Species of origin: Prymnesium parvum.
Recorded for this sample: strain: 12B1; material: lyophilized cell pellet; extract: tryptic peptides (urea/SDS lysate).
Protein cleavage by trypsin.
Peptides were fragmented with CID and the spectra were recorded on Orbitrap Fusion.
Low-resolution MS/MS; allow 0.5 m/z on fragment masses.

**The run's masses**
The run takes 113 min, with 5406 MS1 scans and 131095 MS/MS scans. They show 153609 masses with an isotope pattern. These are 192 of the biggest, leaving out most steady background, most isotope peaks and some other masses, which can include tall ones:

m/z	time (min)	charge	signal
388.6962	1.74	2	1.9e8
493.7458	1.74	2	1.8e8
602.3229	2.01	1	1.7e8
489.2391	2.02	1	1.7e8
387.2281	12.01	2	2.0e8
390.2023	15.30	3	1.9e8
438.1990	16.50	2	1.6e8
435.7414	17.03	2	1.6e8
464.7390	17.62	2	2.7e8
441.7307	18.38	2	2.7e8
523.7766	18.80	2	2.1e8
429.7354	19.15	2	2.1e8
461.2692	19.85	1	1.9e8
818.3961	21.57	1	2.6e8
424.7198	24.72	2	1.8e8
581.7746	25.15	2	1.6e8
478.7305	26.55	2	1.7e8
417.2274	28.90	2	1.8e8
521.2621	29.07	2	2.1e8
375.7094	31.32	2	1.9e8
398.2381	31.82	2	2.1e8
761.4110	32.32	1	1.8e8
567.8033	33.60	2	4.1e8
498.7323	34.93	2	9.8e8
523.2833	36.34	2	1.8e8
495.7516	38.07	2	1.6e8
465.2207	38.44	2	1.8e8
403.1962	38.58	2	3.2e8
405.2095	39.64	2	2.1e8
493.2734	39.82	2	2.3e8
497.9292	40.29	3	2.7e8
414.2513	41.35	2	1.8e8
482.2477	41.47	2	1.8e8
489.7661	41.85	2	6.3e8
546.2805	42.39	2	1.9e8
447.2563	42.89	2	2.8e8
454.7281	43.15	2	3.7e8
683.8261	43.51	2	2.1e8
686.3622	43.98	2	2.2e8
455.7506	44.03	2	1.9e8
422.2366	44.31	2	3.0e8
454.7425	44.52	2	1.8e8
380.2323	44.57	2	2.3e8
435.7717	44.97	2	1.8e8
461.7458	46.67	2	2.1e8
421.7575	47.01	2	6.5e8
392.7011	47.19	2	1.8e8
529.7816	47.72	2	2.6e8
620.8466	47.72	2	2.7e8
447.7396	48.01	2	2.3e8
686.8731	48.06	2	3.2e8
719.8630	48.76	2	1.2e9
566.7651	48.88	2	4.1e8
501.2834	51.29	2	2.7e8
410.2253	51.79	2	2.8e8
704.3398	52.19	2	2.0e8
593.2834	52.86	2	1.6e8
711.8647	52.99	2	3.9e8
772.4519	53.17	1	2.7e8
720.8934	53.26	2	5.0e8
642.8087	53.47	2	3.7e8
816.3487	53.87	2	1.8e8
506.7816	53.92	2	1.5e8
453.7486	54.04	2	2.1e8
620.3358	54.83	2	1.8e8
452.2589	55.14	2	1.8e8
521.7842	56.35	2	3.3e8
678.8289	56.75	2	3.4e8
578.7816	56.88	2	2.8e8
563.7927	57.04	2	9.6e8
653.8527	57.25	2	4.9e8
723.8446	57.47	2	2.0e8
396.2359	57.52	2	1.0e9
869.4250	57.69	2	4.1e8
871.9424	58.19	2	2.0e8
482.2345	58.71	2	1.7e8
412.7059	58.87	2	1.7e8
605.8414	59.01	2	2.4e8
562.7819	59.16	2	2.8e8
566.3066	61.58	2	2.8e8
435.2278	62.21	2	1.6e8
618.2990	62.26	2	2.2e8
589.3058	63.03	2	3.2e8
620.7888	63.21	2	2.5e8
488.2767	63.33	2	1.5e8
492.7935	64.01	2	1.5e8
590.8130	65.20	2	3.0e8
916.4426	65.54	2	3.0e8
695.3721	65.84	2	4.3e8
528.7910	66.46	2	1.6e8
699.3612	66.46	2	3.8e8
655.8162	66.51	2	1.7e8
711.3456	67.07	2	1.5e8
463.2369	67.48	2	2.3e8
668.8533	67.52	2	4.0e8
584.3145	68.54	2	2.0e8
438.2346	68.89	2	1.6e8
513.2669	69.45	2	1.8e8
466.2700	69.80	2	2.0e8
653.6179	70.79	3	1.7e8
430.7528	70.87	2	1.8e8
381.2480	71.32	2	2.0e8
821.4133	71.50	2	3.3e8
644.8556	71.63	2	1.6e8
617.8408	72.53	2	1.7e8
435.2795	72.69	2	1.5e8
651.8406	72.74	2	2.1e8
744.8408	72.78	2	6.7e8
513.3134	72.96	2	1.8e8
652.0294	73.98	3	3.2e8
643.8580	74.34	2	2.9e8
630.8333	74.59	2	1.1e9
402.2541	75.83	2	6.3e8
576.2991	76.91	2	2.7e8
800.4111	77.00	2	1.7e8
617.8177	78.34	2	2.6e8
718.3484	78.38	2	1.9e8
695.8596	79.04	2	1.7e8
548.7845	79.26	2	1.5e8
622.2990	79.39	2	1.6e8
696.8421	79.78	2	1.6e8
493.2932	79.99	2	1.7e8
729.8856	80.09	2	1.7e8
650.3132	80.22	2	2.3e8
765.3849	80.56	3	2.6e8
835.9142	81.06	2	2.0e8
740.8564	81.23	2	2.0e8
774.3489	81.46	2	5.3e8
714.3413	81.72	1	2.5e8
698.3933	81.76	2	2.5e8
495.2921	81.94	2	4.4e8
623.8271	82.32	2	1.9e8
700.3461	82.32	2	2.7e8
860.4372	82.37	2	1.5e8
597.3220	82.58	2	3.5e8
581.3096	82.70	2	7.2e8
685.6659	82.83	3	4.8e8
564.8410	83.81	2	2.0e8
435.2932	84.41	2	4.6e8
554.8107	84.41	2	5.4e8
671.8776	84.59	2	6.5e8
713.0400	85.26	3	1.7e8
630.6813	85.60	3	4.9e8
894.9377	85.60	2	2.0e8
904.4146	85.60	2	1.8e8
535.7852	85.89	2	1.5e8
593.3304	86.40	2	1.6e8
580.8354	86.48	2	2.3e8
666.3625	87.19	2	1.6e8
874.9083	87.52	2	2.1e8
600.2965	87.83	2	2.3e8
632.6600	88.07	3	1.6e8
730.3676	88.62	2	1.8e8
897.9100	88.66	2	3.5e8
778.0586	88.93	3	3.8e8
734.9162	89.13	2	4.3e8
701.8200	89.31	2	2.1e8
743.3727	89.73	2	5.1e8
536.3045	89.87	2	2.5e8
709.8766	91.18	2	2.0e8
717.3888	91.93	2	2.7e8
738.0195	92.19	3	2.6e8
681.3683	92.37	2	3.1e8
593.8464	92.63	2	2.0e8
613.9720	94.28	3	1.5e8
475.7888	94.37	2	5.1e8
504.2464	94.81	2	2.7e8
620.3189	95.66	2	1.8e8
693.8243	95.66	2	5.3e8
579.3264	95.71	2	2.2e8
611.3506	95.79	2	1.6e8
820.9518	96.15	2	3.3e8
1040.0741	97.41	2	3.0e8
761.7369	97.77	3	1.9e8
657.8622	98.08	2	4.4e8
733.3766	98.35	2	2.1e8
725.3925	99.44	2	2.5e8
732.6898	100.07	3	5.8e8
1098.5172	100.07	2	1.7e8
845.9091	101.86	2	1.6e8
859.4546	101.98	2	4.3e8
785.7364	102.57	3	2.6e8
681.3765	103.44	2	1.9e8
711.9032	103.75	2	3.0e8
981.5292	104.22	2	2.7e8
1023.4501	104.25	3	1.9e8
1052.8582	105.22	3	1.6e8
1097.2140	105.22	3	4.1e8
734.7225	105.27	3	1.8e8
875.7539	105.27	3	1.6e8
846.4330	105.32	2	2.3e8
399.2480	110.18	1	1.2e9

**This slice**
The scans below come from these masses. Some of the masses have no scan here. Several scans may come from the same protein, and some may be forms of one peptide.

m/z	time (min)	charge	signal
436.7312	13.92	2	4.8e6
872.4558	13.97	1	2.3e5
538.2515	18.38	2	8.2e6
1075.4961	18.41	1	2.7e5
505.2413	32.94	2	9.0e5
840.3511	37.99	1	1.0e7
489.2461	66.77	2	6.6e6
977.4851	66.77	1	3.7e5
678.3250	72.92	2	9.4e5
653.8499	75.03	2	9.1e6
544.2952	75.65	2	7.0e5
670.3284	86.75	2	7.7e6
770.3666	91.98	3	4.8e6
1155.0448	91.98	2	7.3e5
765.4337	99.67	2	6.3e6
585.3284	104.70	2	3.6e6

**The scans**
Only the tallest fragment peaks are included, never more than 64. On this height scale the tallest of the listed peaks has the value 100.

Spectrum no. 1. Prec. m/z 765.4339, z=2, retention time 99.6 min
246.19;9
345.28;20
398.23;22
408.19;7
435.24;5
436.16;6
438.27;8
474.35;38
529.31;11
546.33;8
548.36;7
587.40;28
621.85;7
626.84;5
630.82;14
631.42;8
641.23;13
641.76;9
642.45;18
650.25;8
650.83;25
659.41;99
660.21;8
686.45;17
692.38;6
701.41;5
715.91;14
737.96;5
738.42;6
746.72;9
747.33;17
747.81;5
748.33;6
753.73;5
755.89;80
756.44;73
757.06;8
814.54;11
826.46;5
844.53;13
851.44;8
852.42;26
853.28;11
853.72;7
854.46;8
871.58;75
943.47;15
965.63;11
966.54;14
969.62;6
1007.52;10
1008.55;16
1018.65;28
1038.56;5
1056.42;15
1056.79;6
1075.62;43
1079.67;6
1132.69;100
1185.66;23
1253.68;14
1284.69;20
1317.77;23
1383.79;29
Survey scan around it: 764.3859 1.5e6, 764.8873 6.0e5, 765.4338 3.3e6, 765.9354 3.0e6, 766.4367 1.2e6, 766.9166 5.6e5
Peaks accounted for: y2+ +VK (246.19); y3+ +V (345.28); y4+ +E (474.35); y5+ +L (587.40); y6+ +V (686.45); y7+ +Q (814.54); y8+ +G (871.58); y8++ (436.16); y9+ +F (1018.65); y10+ +G (1075.62); y11+ +G (1132.69); y12++ +Q (630.82); y13+ +G (1317.77); y14++ +L (715.91); b4+ (398.23); b7+ +GGF (659.41); b9+ +GQ (844.53); b10+ +V (943.47); b11+ +L (1056.79); b12+ +E (1185.66); b13+ +V (1284.69); b14+ +V (1383.79); y12-H2O++ (621.85); b5-NH3+ (438.27); b7-NH3+ (642.45); b9-H2O+ (826.46); b11-H2O+ (1038.56); prec-H2O++ (756.44); b7+ isotope (660.21)
Top hit: VLGQGGFGQVLEVVK, 99%

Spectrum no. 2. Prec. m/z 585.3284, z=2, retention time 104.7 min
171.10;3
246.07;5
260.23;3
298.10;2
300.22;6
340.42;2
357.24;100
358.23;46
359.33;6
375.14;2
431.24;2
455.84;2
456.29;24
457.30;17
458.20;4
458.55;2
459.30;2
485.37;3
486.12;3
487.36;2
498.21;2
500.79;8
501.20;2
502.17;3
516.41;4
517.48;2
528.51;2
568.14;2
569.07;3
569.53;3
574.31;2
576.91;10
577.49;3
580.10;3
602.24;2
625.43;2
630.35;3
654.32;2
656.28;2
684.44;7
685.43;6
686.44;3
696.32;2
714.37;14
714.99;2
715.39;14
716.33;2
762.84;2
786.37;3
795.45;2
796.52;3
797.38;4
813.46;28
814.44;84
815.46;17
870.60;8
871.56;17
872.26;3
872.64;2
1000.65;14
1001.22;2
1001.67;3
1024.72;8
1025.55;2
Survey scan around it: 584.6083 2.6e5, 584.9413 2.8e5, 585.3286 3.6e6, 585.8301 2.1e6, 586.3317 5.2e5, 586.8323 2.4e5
Peaks accounted for: y2+ +LK (260.23); y3+ +P (357.24); y4+ +V (456.29); y5+ +L (569.53); y6+ +D (684.44); y7+ +W (870.60); b2+ +GI (171.10); b3+ +E (300.22); b6+ +WDL (714.37); b7+ +V (813.46); b6-H2O+ (696.32); b7-H2O+ (795.45)
Top hit: GIEWDLVPLK, 99%

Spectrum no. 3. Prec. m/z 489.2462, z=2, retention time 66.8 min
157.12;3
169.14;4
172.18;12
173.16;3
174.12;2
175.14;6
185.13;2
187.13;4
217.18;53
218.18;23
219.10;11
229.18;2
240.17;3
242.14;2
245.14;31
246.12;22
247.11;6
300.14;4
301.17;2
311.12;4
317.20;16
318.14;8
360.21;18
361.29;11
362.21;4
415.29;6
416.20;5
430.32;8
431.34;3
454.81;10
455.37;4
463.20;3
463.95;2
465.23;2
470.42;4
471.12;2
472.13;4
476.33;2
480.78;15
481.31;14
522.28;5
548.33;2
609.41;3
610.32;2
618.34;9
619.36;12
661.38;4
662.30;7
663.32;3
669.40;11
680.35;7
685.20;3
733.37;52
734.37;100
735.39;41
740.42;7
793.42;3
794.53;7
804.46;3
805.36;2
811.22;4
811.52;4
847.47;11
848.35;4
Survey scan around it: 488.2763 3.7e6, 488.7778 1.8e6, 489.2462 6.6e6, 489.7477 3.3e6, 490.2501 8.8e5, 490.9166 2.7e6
Peaks accounted for: y1+ +R (175.14); y2+ +A (246.12); y3+ +A (317.20); y4+ +L (430.32); y6+ +MG (618.34); y7+ +D (733.37); b2+ +MI (245.14); b3+ +D (360.21); b5+ +MG (548.33); b6+ +L (661.38); y1-H2O+ (157.12); y2-NH3+ (229.18); y3-NH3+ (300.14); a2+ (217.18); a4+ (463.20); y4+ isotope (431.34)
Top hit: MIDMGLAAR, 99%

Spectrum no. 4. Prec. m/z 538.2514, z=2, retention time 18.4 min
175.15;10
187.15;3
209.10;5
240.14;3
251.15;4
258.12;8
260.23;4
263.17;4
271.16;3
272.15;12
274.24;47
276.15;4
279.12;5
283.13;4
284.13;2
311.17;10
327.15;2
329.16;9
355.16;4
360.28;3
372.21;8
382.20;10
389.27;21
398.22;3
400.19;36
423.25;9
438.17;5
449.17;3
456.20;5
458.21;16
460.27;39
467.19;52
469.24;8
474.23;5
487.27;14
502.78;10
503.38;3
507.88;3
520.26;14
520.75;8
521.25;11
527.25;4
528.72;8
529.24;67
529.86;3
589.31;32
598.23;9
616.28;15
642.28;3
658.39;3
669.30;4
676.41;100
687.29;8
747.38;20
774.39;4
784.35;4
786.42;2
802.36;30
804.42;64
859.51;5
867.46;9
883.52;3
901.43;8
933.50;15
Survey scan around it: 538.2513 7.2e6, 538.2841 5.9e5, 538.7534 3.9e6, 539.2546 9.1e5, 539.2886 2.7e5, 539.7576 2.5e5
Peaks accounted for: y1+ +R (175.15); y2+ +V (274.24); y3+ +D (389.27); y4+ +A (460.27); y5+ +E (589.31); y6+ +S (676.41); y7+ +A (747.38); y8+ +G (804.42); y9+ +E (933.50); y9++ (467.19); y10++ +A (502.78); b3+ +AAE (272.15); b4+ +G (329.16); b5+ +A (400.19); b6+ +S (487.27); b7+ +E (616.28); b8+ +A (687.29); b9+ +D (802.36); b10+ +V (901.43); y6-H2O+ (658.39); y8-H2O+ (786.42); y9-H2O++ (458.21); b4-H2O+ (311.17); b5-H2O+ (382.20); b6-H2O+ (469.24); b7-H2O+ (598.23); b8-H2O+ (669.30); b9-H2O+ (784.35); b10-H2O+ (883.52); a9+ (774.39); prec-H2O++ (529.24)
Top hit: AAEGASEADVR, 99%

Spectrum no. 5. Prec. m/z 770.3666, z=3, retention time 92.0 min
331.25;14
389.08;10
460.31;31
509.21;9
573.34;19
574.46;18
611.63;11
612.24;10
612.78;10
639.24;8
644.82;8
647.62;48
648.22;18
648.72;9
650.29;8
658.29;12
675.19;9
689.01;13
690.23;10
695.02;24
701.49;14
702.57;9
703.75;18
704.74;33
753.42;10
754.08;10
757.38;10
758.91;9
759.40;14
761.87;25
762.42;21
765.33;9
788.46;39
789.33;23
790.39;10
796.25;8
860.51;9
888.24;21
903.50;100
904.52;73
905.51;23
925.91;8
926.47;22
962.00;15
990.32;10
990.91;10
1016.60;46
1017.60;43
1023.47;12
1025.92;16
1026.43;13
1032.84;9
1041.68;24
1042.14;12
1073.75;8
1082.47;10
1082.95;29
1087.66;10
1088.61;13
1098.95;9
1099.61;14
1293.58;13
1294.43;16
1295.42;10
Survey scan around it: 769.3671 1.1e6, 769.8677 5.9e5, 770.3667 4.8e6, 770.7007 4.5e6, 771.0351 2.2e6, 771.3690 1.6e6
Peaks accounted for: y3+ +ALK (331.25); y4+ +E (460.31); y5+ +L (573.34); y7+ +SQ (788.46); y8+ +D (903.50); y9+ +L (1016.60); y10+ +A (1087.66); b3+ +LDC[+57.0215] (389.08); b5+ +FN (650.29); b8+ +EED (1023.47); b10++ +KA (612.24); b11+ +A (1293.58); b11++ (647.62); b12++ +L (703.75); b16++ (925.91); b19++ +EAL (1082.47); y6+ or y13++ (701.49); y7+ isotope (789.33); y8+ isotope (904.52)
Top hit: LDC[+57.0215]FNEEDKAALDSQLEALK, 99%

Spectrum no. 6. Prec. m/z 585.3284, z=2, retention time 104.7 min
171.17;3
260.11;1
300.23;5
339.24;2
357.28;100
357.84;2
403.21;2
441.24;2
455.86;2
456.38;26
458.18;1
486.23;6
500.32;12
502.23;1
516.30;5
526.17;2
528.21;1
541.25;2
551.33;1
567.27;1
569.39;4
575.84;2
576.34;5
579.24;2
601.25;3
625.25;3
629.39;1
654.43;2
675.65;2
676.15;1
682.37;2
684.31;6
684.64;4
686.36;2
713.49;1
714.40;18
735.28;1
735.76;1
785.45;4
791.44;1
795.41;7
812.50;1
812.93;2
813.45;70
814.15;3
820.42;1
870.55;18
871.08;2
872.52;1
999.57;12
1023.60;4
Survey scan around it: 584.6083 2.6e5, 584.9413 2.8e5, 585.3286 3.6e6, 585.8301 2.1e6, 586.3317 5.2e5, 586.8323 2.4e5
Same precursor as scan 2 and at about the same time. The peaks in common include scan 2's b3+, b6+, b7+, y3+, y4+, y5+, y6+ and y7+.
Peaks accounted for: y3+ +PLK (357.28); y4+ +V (456.38); y5+ +L (569.39); y6+ +D (684.31); y7+ +W (870.55); y8+ +E (999.57); y8++ (500.32); b2+ +GI (171.17); b3+ +E (300.23); b4+ +W (486.23); b5+ +D (601.25); b6+ +L (714.40); b7+ +V (813.45); b9+ +PL (1023.60); y3-H2O+ (339.24); b7-H2O+ (795.41); a7+ (785.45); prec-H2O++ (576.34)
Top hit: GIEWDLVPLK, 99%

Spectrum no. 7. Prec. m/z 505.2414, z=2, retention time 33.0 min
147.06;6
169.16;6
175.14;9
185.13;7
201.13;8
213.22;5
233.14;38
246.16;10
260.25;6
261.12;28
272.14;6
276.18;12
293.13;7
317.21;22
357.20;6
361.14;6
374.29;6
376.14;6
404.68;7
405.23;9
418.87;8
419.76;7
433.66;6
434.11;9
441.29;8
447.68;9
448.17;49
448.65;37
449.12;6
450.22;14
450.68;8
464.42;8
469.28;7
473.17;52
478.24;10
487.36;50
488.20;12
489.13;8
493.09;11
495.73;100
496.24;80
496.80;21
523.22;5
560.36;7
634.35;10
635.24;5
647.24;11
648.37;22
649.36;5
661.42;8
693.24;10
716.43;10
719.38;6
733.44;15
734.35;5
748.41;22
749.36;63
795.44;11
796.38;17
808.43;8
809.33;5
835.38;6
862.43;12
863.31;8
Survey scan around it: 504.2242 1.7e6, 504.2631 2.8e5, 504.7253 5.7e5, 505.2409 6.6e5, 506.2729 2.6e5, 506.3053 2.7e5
Against scan 3, this peptide measures about 31.99 Da heavier. Shared peaks include that scan's y1+, y2+ and y3+. Moved by the same mass: scan 3's b6+ to 693.24.
Peaks accounted for: y1+ +R (175.14); y2+ +A (246.16); y3+ +A (317.21); y5+ +GL (487.36); y6+ +M[+15.9949] (634.35); y7+ +D (749.36); y8+ +I (862.43); b2+ +M[+15.9949]I (261.12); b3+ +D (376.14); b4+ +M[+15.9949] (523.22); b6+ +GL (693.24); b8+ +AA (835.38); y5-H2O+ (469.28); a2+ (233.14); prec-H2O++ (496.24); y5+ isotope (488.20); y8+ isotope (863.31)
Top hit: M[+15.9949]IDM[+15.9949]GLAAR, 99%

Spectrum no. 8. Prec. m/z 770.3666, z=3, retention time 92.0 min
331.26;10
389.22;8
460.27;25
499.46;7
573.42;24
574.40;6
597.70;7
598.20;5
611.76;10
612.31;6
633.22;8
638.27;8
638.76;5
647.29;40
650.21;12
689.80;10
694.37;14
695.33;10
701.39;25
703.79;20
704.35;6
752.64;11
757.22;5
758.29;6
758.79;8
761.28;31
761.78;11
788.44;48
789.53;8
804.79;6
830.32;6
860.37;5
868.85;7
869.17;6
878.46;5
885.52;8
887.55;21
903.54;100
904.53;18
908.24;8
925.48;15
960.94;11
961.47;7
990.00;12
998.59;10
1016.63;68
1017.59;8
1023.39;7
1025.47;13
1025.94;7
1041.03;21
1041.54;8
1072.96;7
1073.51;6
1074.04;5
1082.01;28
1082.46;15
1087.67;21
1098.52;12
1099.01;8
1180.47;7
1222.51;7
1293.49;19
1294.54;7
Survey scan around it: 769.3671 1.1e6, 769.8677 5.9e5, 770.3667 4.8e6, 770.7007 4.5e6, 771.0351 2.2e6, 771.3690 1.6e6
Same precursor as scan 5 and at about the same time. Shared peaks include that scan's b19++, y3+, y4+, y5+, y7+, y8+, y9+ and y10+.
Peaks accounted for: y3+ +ALK (331.26); y4+ +E (460.27); y5+ +L (573.42); y6+ +Q (701.39); y7+ +S (788.44); y8+ +D (903.54); y9+ +L (1016.63); y10+ +A (1087.67); y16++ (887.55); y17++ +F (960.94); y18++ +C[+57.0215] (1041.03); y18+++ (694.37); y19++ +D (1098.52); b3+ +LDC[+57.0215] (389.22); b5+ +FN (650.21); b7+ +EE (908.24); b8+ +D (1023.39); b10+ +KA (1222.51); b10++ (611.76); b11+ +A (1293.49); b11++ (647.29); b12++ +L (703.79); b13++ +D (761.78); b14++ +S (804.79); b15++ +Q (868.85); b16++ +L (925.48); b17++ +E (990.00); b18++ +A (1025.47); b19++ +L (1082.01); y8-H2O+ (885.52); y9-H2O+ (998.59); y16-H2O++ (878.46); b5-NH3+ (633.22); b11-H2O++ (638.27); b19-H2O++ (1072.96); y5+ isotope (574.40); y7+ isotope (789.53); y8+ isotope (904.53); y9+ isotope (1017.59); b11+ isotope (1294.54)
Top hit: LDC[+57.0215]FNEEDKAALDSQLEALK, 99%

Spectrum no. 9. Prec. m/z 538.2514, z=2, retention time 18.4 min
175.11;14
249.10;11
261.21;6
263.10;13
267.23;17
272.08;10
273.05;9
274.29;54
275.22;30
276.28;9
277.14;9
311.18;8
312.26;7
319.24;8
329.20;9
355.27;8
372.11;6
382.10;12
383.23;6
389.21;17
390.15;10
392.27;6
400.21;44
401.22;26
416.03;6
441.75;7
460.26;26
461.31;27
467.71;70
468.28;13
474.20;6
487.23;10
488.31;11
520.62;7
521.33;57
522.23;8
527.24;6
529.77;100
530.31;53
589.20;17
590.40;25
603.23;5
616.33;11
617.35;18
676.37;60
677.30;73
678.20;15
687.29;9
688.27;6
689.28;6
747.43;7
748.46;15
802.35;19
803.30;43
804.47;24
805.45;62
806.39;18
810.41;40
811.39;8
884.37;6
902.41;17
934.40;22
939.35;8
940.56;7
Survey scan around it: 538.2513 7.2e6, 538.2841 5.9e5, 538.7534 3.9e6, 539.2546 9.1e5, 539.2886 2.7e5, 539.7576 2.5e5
The same precursor as scan 4 and at about the same time. The peaks in common include that scan's b9+, y1+, y2+, y3+, y4+, y5+, y6+ and y7+.
Peaks accounted for: y1+ +R (175.11); y2+ +V (274.29); y3+ +D (389.21); y4+ +A (460.26); y5+ +E (589.20); y6+ +S (676.37); y7+ +A (747.43); y9++ +EG (467.71); b3+ +AAE (272.08); b4+ +G (329.20); b5+ +A (400.21); b6+ +S (487.23); b7+ +E (616.33); b8+ +A (687.29); b9+ +D (802.35); b4-H2O+ (311.18); b5-H2O+ (382.10); b10-NH3+ (884.37)
Top hit: AAEGASEADVR, 99%

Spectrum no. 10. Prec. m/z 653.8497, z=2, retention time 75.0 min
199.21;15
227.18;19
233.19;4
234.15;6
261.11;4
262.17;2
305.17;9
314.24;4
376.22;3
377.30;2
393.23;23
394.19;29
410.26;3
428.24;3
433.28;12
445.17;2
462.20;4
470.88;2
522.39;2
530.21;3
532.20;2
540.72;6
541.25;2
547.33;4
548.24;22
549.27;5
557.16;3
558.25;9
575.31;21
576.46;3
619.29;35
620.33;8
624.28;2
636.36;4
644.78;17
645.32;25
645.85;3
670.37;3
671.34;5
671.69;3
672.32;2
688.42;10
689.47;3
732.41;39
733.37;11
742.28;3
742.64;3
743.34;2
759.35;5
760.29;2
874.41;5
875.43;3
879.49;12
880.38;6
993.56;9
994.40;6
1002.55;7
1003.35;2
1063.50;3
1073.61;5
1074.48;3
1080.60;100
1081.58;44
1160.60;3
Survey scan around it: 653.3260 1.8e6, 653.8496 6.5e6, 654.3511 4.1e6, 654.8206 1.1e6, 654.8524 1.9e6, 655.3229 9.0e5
Peaks accounted for: y2+ +SK (234.15); y3+ +A (305.17); y4+ +A (376.22); y5+ +G (433.28); y6+ +D (548.24); y7+ +A (619.29); y8+ +L (732.41); y9+ +F (879.49); y10+ +N (993.56); y11+ +S (1080.60); b2+ +II (227.18); b3+ +S (314.24); b4+ +N (428.24); b5+ +F (575.31); b6+ +L (688.42); b7+ +A (759.35); b8+ +D (874.41); b10+ +GA (1002.55); b11+ +A (1073.61); b12+ +S (1160.60); y6-H2O+ (530.21); y11-NH3+ (1063.50); b4-H2O+ (410.26); b5-NH3+ (558.25); b6-H2O+ (670.37); b6-NH3+ (671.34); a2+ (199.21); a5+ (547.33); prec-H2O++ (644.78); y6+ isotope (549.27); b5+ isotope (576.46); y7+ isotope (620.33); b6+ isotope (689.47); y8+ isotope (733.37); b7+ isotope (760.29); b8+ isotope (875.43); y9+ isotope (880.38); y10+ isotope (994.40); b11+ isotope (1074.48); y11+ isotope (1081.58)
Top hit: IISNFLADGAASK, 99%

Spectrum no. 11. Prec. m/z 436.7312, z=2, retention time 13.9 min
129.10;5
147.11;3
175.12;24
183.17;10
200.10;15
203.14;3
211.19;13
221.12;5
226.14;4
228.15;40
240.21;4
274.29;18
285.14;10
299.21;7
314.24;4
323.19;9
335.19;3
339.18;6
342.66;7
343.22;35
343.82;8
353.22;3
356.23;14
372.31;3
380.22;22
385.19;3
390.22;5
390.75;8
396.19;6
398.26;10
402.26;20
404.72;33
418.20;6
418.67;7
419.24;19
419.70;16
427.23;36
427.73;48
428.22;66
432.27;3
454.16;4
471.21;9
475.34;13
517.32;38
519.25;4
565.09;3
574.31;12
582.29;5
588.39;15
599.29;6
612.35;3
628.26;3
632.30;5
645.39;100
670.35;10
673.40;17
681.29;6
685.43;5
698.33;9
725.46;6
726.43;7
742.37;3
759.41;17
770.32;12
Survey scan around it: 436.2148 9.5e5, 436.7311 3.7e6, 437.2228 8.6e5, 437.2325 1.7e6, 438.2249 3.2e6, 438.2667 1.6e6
Peaks accounted for: y1+ +R (175.12); y2+ +V (274.29); y3+ +Q (402.26); y4+ +D (517.32); y5+ +Q (645.39); y5++ (323.19); y6+ +N (759.41); y6++ (380.22); b2+ +LN (228.15); b3+ +Q (356.23); b4+ +D (471.21); b5+ +Q (599.29); b6+ +V (698.33); y3-NH3+ (385.19); y5-NH3+ (628.26); y6-NH3+ (742.37); b2-NH3+ (211.19); b3-NH3+ (339.18); b4-NH3+ (454.16); b5-NH3+ (582.29); b6-NH3+ (681.29); a2+ (200.10); a6+ (670.35); prec-H2O++ (428.22)
Top hit: LNQDQVR, 99%

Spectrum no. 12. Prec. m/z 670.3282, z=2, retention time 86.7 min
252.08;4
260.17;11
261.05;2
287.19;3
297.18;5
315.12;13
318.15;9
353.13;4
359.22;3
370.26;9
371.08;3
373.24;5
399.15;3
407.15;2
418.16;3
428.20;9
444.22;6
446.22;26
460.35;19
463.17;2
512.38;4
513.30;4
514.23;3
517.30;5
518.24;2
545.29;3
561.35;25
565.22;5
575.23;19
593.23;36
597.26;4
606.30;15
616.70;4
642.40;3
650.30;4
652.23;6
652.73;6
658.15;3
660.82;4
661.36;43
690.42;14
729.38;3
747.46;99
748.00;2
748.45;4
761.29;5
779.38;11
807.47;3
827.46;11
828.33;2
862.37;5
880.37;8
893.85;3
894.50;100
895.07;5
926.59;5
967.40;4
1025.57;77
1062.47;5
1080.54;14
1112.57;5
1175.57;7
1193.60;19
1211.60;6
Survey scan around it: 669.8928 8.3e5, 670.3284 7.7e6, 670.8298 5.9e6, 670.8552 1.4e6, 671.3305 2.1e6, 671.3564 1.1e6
Peaks accounted for: y2+ +LK (260.17); y3+ +L (373.24); y4+ +S (460.35); y5+ +T (561.35); y6+ +E (690.42); y7+ +G (747.46); y8+ +F (894.50); y9+ +M (1025.57); y9++ (513.30); y11+ +GE (1211.60); y11++ (606.30); b4+ (315.12); b5+ +M (446.22); b6+ +F (593.23); b7+ +G (650.30); b8+ +E (779.38); b9+ +T (880.37); b10+ +S (967.40); b11+ +L (1080.54); b12+ +L (1193.60); y7-H2O+ (729.38); b4-H2O+ (297.18); b5-H2O+ (428.20); b6-H2O+ (575.23); b8-H2O+ (761.29); b9-H2O+ (862.37); b11-H2O+ (1062.47); b12-H2O+ (1175.57); a4+ (287.19); a5+ (418.16); prec-H2O++ (661.36)
Top hit: GAGEMFGETSLLK, 99%

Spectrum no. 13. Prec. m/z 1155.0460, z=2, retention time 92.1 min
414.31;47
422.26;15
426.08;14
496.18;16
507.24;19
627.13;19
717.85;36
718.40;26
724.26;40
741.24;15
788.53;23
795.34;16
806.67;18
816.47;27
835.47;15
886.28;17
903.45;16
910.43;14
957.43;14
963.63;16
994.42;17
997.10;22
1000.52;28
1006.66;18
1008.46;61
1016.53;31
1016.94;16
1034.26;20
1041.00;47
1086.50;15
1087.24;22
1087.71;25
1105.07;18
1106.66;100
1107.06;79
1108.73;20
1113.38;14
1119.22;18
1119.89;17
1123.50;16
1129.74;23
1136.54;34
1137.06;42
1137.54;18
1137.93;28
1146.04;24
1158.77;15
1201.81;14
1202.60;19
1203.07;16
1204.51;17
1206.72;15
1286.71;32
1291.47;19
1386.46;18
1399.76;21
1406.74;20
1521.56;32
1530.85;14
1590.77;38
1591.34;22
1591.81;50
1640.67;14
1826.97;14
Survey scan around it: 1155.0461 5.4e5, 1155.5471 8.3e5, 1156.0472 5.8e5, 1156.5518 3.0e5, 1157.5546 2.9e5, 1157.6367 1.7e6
Same neutral mass as scan 5, at another charge and at about the same time. The peaks in common include that scan's y7+, y8+, y9+ and y10+.
Peaks accounted for: y7+ (788.53); y8+ +D (903.45); y9+ +L (1016.53); y10+ +A (1087.71); y11+ +A (1158.77); y12+ +K (1286.71); y14+ +ED (1530.85); y18++ (1041.00); b12+ (1406.74); b13+ +D (1521.56); b10-H2O+ (1204.51); b14-H2O+ (1590.77); a9+ (1123.50); prec-H2O++ (1146.04)
Top hit: LDC[+57.0215]FNEEDKAALDSQLEALK, 90%

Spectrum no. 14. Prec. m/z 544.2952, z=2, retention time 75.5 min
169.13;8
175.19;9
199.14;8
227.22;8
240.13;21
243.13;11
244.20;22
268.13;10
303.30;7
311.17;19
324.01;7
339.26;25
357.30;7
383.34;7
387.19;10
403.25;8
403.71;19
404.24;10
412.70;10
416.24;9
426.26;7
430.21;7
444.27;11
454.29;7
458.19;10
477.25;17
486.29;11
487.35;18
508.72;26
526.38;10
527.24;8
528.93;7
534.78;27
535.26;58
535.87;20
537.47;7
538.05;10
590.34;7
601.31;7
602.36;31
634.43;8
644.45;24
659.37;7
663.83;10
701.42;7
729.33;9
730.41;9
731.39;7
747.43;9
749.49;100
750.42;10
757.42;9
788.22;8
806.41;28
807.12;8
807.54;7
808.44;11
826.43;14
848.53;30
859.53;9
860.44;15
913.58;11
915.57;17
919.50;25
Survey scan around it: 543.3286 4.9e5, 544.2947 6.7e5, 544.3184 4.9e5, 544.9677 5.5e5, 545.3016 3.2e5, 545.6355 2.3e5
Peaks accounted for: y1+ +R (175.19); y2+ +Q (303.30); y3+ +L (416.24); y4+ +A (487.35); y5+ +D (602.36); y6+ +F (749.49); y7+ +V (848.53); y8+ +A (919.50); b2+ +AP (169.13); b3+ +A (240.13); b4+ +V (339.26); b5+ +F (486.29); b6+ +D (601.31); b9+ +ALQ (913.58); a4+ (311.17); a8+ (757.42); prec-H2O++ (535.26); y6+ isotope (750.42)
Top hit: APAVFDALQR, 99%

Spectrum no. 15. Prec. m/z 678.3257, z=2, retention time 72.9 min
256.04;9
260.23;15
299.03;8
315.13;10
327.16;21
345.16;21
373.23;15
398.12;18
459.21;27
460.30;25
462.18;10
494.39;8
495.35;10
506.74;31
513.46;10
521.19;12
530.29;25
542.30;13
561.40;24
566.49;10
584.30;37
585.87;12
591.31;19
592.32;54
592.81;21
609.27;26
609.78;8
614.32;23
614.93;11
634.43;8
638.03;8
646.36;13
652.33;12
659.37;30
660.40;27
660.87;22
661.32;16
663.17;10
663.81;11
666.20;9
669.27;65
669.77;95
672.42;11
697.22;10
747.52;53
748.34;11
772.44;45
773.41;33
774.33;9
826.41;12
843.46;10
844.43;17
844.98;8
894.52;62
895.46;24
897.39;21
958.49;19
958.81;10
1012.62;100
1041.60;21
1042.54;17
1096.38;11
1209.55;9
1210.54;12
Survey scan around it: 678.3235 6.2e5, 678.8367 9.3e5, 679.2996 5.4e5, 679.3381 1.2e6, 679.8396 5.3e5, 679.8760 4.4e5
Compared with scan 12, this peptide measures about 15.99 Da heavier. Shared peaks include that scan's b4+, y2+, y3+, y4+, y5+, y7+ and y8+. Moved by the same mass: scan 12's b5+ to 462.18, b6+ to 609.27, b7+ to 666.20, b11+ to 1096.38, b12+ to 1209.55.
Peaks accounted for: y2+ +LK (260.23); y3+ +L (373.23); y4+ +S (460.30); y5+ +T (561.40); y7+ +GE (747.52); y8+ +F (894.52); y9+ +M[+15.9949] (1041.60); y10++ +E (585.87); y11++ +G (614.32); b4+ (315.13); b5+ +M[+15.9949] (462.18); b6+ +F (609.27); b7+ +G (666.20); b11+ (1096.38); b12+ +L (1209.55); y6-H2O+ (672.42); b6-H2O+ (591.31); prec-H2O++ (669.77); y7+ isotope (748.34); y8+ isotope (895.46); y9+ isotope (1042.54)
Top hit: GAGEM[+15.9949]FGETSLLK, 99%

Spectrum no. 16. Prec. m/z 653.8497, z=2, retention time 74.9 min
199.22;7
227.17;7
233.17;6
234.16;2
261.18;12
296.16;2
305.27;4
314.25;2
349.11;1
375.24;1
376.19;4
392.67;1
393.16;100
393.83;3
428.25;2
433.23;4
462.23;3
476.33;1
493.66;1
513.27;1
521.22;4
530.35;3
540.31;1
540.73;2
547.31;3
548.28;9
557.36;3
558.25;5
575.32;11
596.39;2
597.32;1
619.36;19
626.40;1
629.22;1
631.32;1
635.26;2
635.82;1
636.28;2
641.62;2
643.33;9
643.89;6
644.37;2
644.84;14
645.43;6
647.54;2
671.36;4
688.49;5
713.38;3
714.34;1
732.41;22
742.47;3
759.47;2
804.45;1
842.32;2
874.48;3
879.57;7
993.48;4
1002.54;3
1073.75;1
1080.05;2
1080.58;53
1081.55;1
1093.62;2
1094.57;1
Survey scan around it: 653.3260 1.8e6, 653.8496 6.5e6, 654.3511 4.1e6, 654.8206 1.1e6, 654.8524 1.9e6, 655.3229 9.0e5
Same precursor as scan 10 and at about the same time. Recurring here: that scan's y4+, y5+, y6+, y7+, y8+, y9+, y10+ and y11+.
Peaks accounted for: y2+ +SK (234.16); y3+ +A (305.27); y4+ +A (376.19); y5+ +G (433.23); y6+ +D (548.28); y7+ +A (619.36); y8+ +L (732.41); y9+ +F (879.57); y10+ +N (993.48); y11+ +S (1080.58); y11++ (540.73); b2+ +II (227.17); b5+ +SNF (575.32); b6+ +L (688.49); b7+ +A (759.47); b8+ +D (874.48); b10+ +GA (1002.54); y6-H2O+ (530.35); b3-H2O+ (296.16); b5-H2O+ (557.36); b5-NH3+ (558.25); b6-NH3+ (671.36); b7-NH3+ (742.47); a2+ (199.22); a5+ (547.31); prec-H2O++ (644.84); y11+ isotope (1081.55)
Top hit: IISNFLADGAASK, 99%

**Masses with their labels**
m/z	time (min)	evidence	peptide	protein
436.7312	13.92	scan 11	LNQDQVR	cGMP-dependent protein kinase (A0AB34ILH4)
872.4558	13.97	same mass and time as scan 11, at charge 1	LNQDQVR	cGMP-dependent protein kinase (A0AB34ILH4)
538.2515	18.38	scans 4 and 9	AAEGASEADVR	cGMP-dependent protein kinase (A0AB34ILH4)
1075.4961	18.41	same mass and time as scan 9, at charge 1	AAEGASEADVR	cGMP-dependent protein kinase (A0AB34ILH4)
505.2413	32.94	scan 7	M[+15.9949]IDM[+15.9949]GLAAR	cGMP-dependent protein kinase (A0AB34ILH4)
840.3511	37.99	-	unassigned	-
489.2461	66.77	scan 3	MIDMGLAAR	cGMP-dependent protein kinase (A0AB34ILH4)
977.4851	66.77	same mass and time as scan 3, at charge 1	MIDMGLAAR	cGMP-dependent protein kinase (A0AB34ILH4)
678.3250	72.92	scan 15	GAGEM[+15.9949]FGETSLLK	cGMP-dependent protein kinase (A0AB34ILH4)
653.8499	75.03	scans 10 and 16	IISNFLADGAASK	cGMP-dependent protein kinase (A0AB34ILH4)
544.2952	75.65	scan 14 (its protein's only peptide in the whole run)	APAVFDALQR	Uncharacterized protein (A0AB34KA10) (rests on one peptide)
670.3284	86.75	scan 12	GAGEMFGETSLLK	cGMP-dependent protein kinase (A0AB34ILH4)
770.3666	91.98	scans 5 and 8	LDC[+57.0215]FNEEDKAALDSQLEALK	cGMP-dependent protein kinase (A0AB34ILH4)
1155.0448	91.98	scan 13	LDC[+57.0215]FNEEDKAALDSQLEALK	cGMP-dependent protein kinase (A0AB34ILH4)
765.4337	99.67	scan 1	VLGQGGFGQVLEVVK	cGMP-dependent protein kinase (A0AB34ILH4)
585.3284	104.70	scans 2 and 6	GIEWDLVPLK	cGMP-dependent protein kinase (A0AB34ILH4)

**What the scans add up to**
- Scans 1, 2, 3, 4, 5, 6, 7, 8, 9, 10, 11, 12, 13, 15 and 16: 8 peptides of cGMP-dependent protein kinase (AB1Y20_012674, A0AB34ILH4). These scans cover residues 486-498, 593-603, 638-670, 732-746, 825-831, 869-877 and 986-995 of its 1065 residues.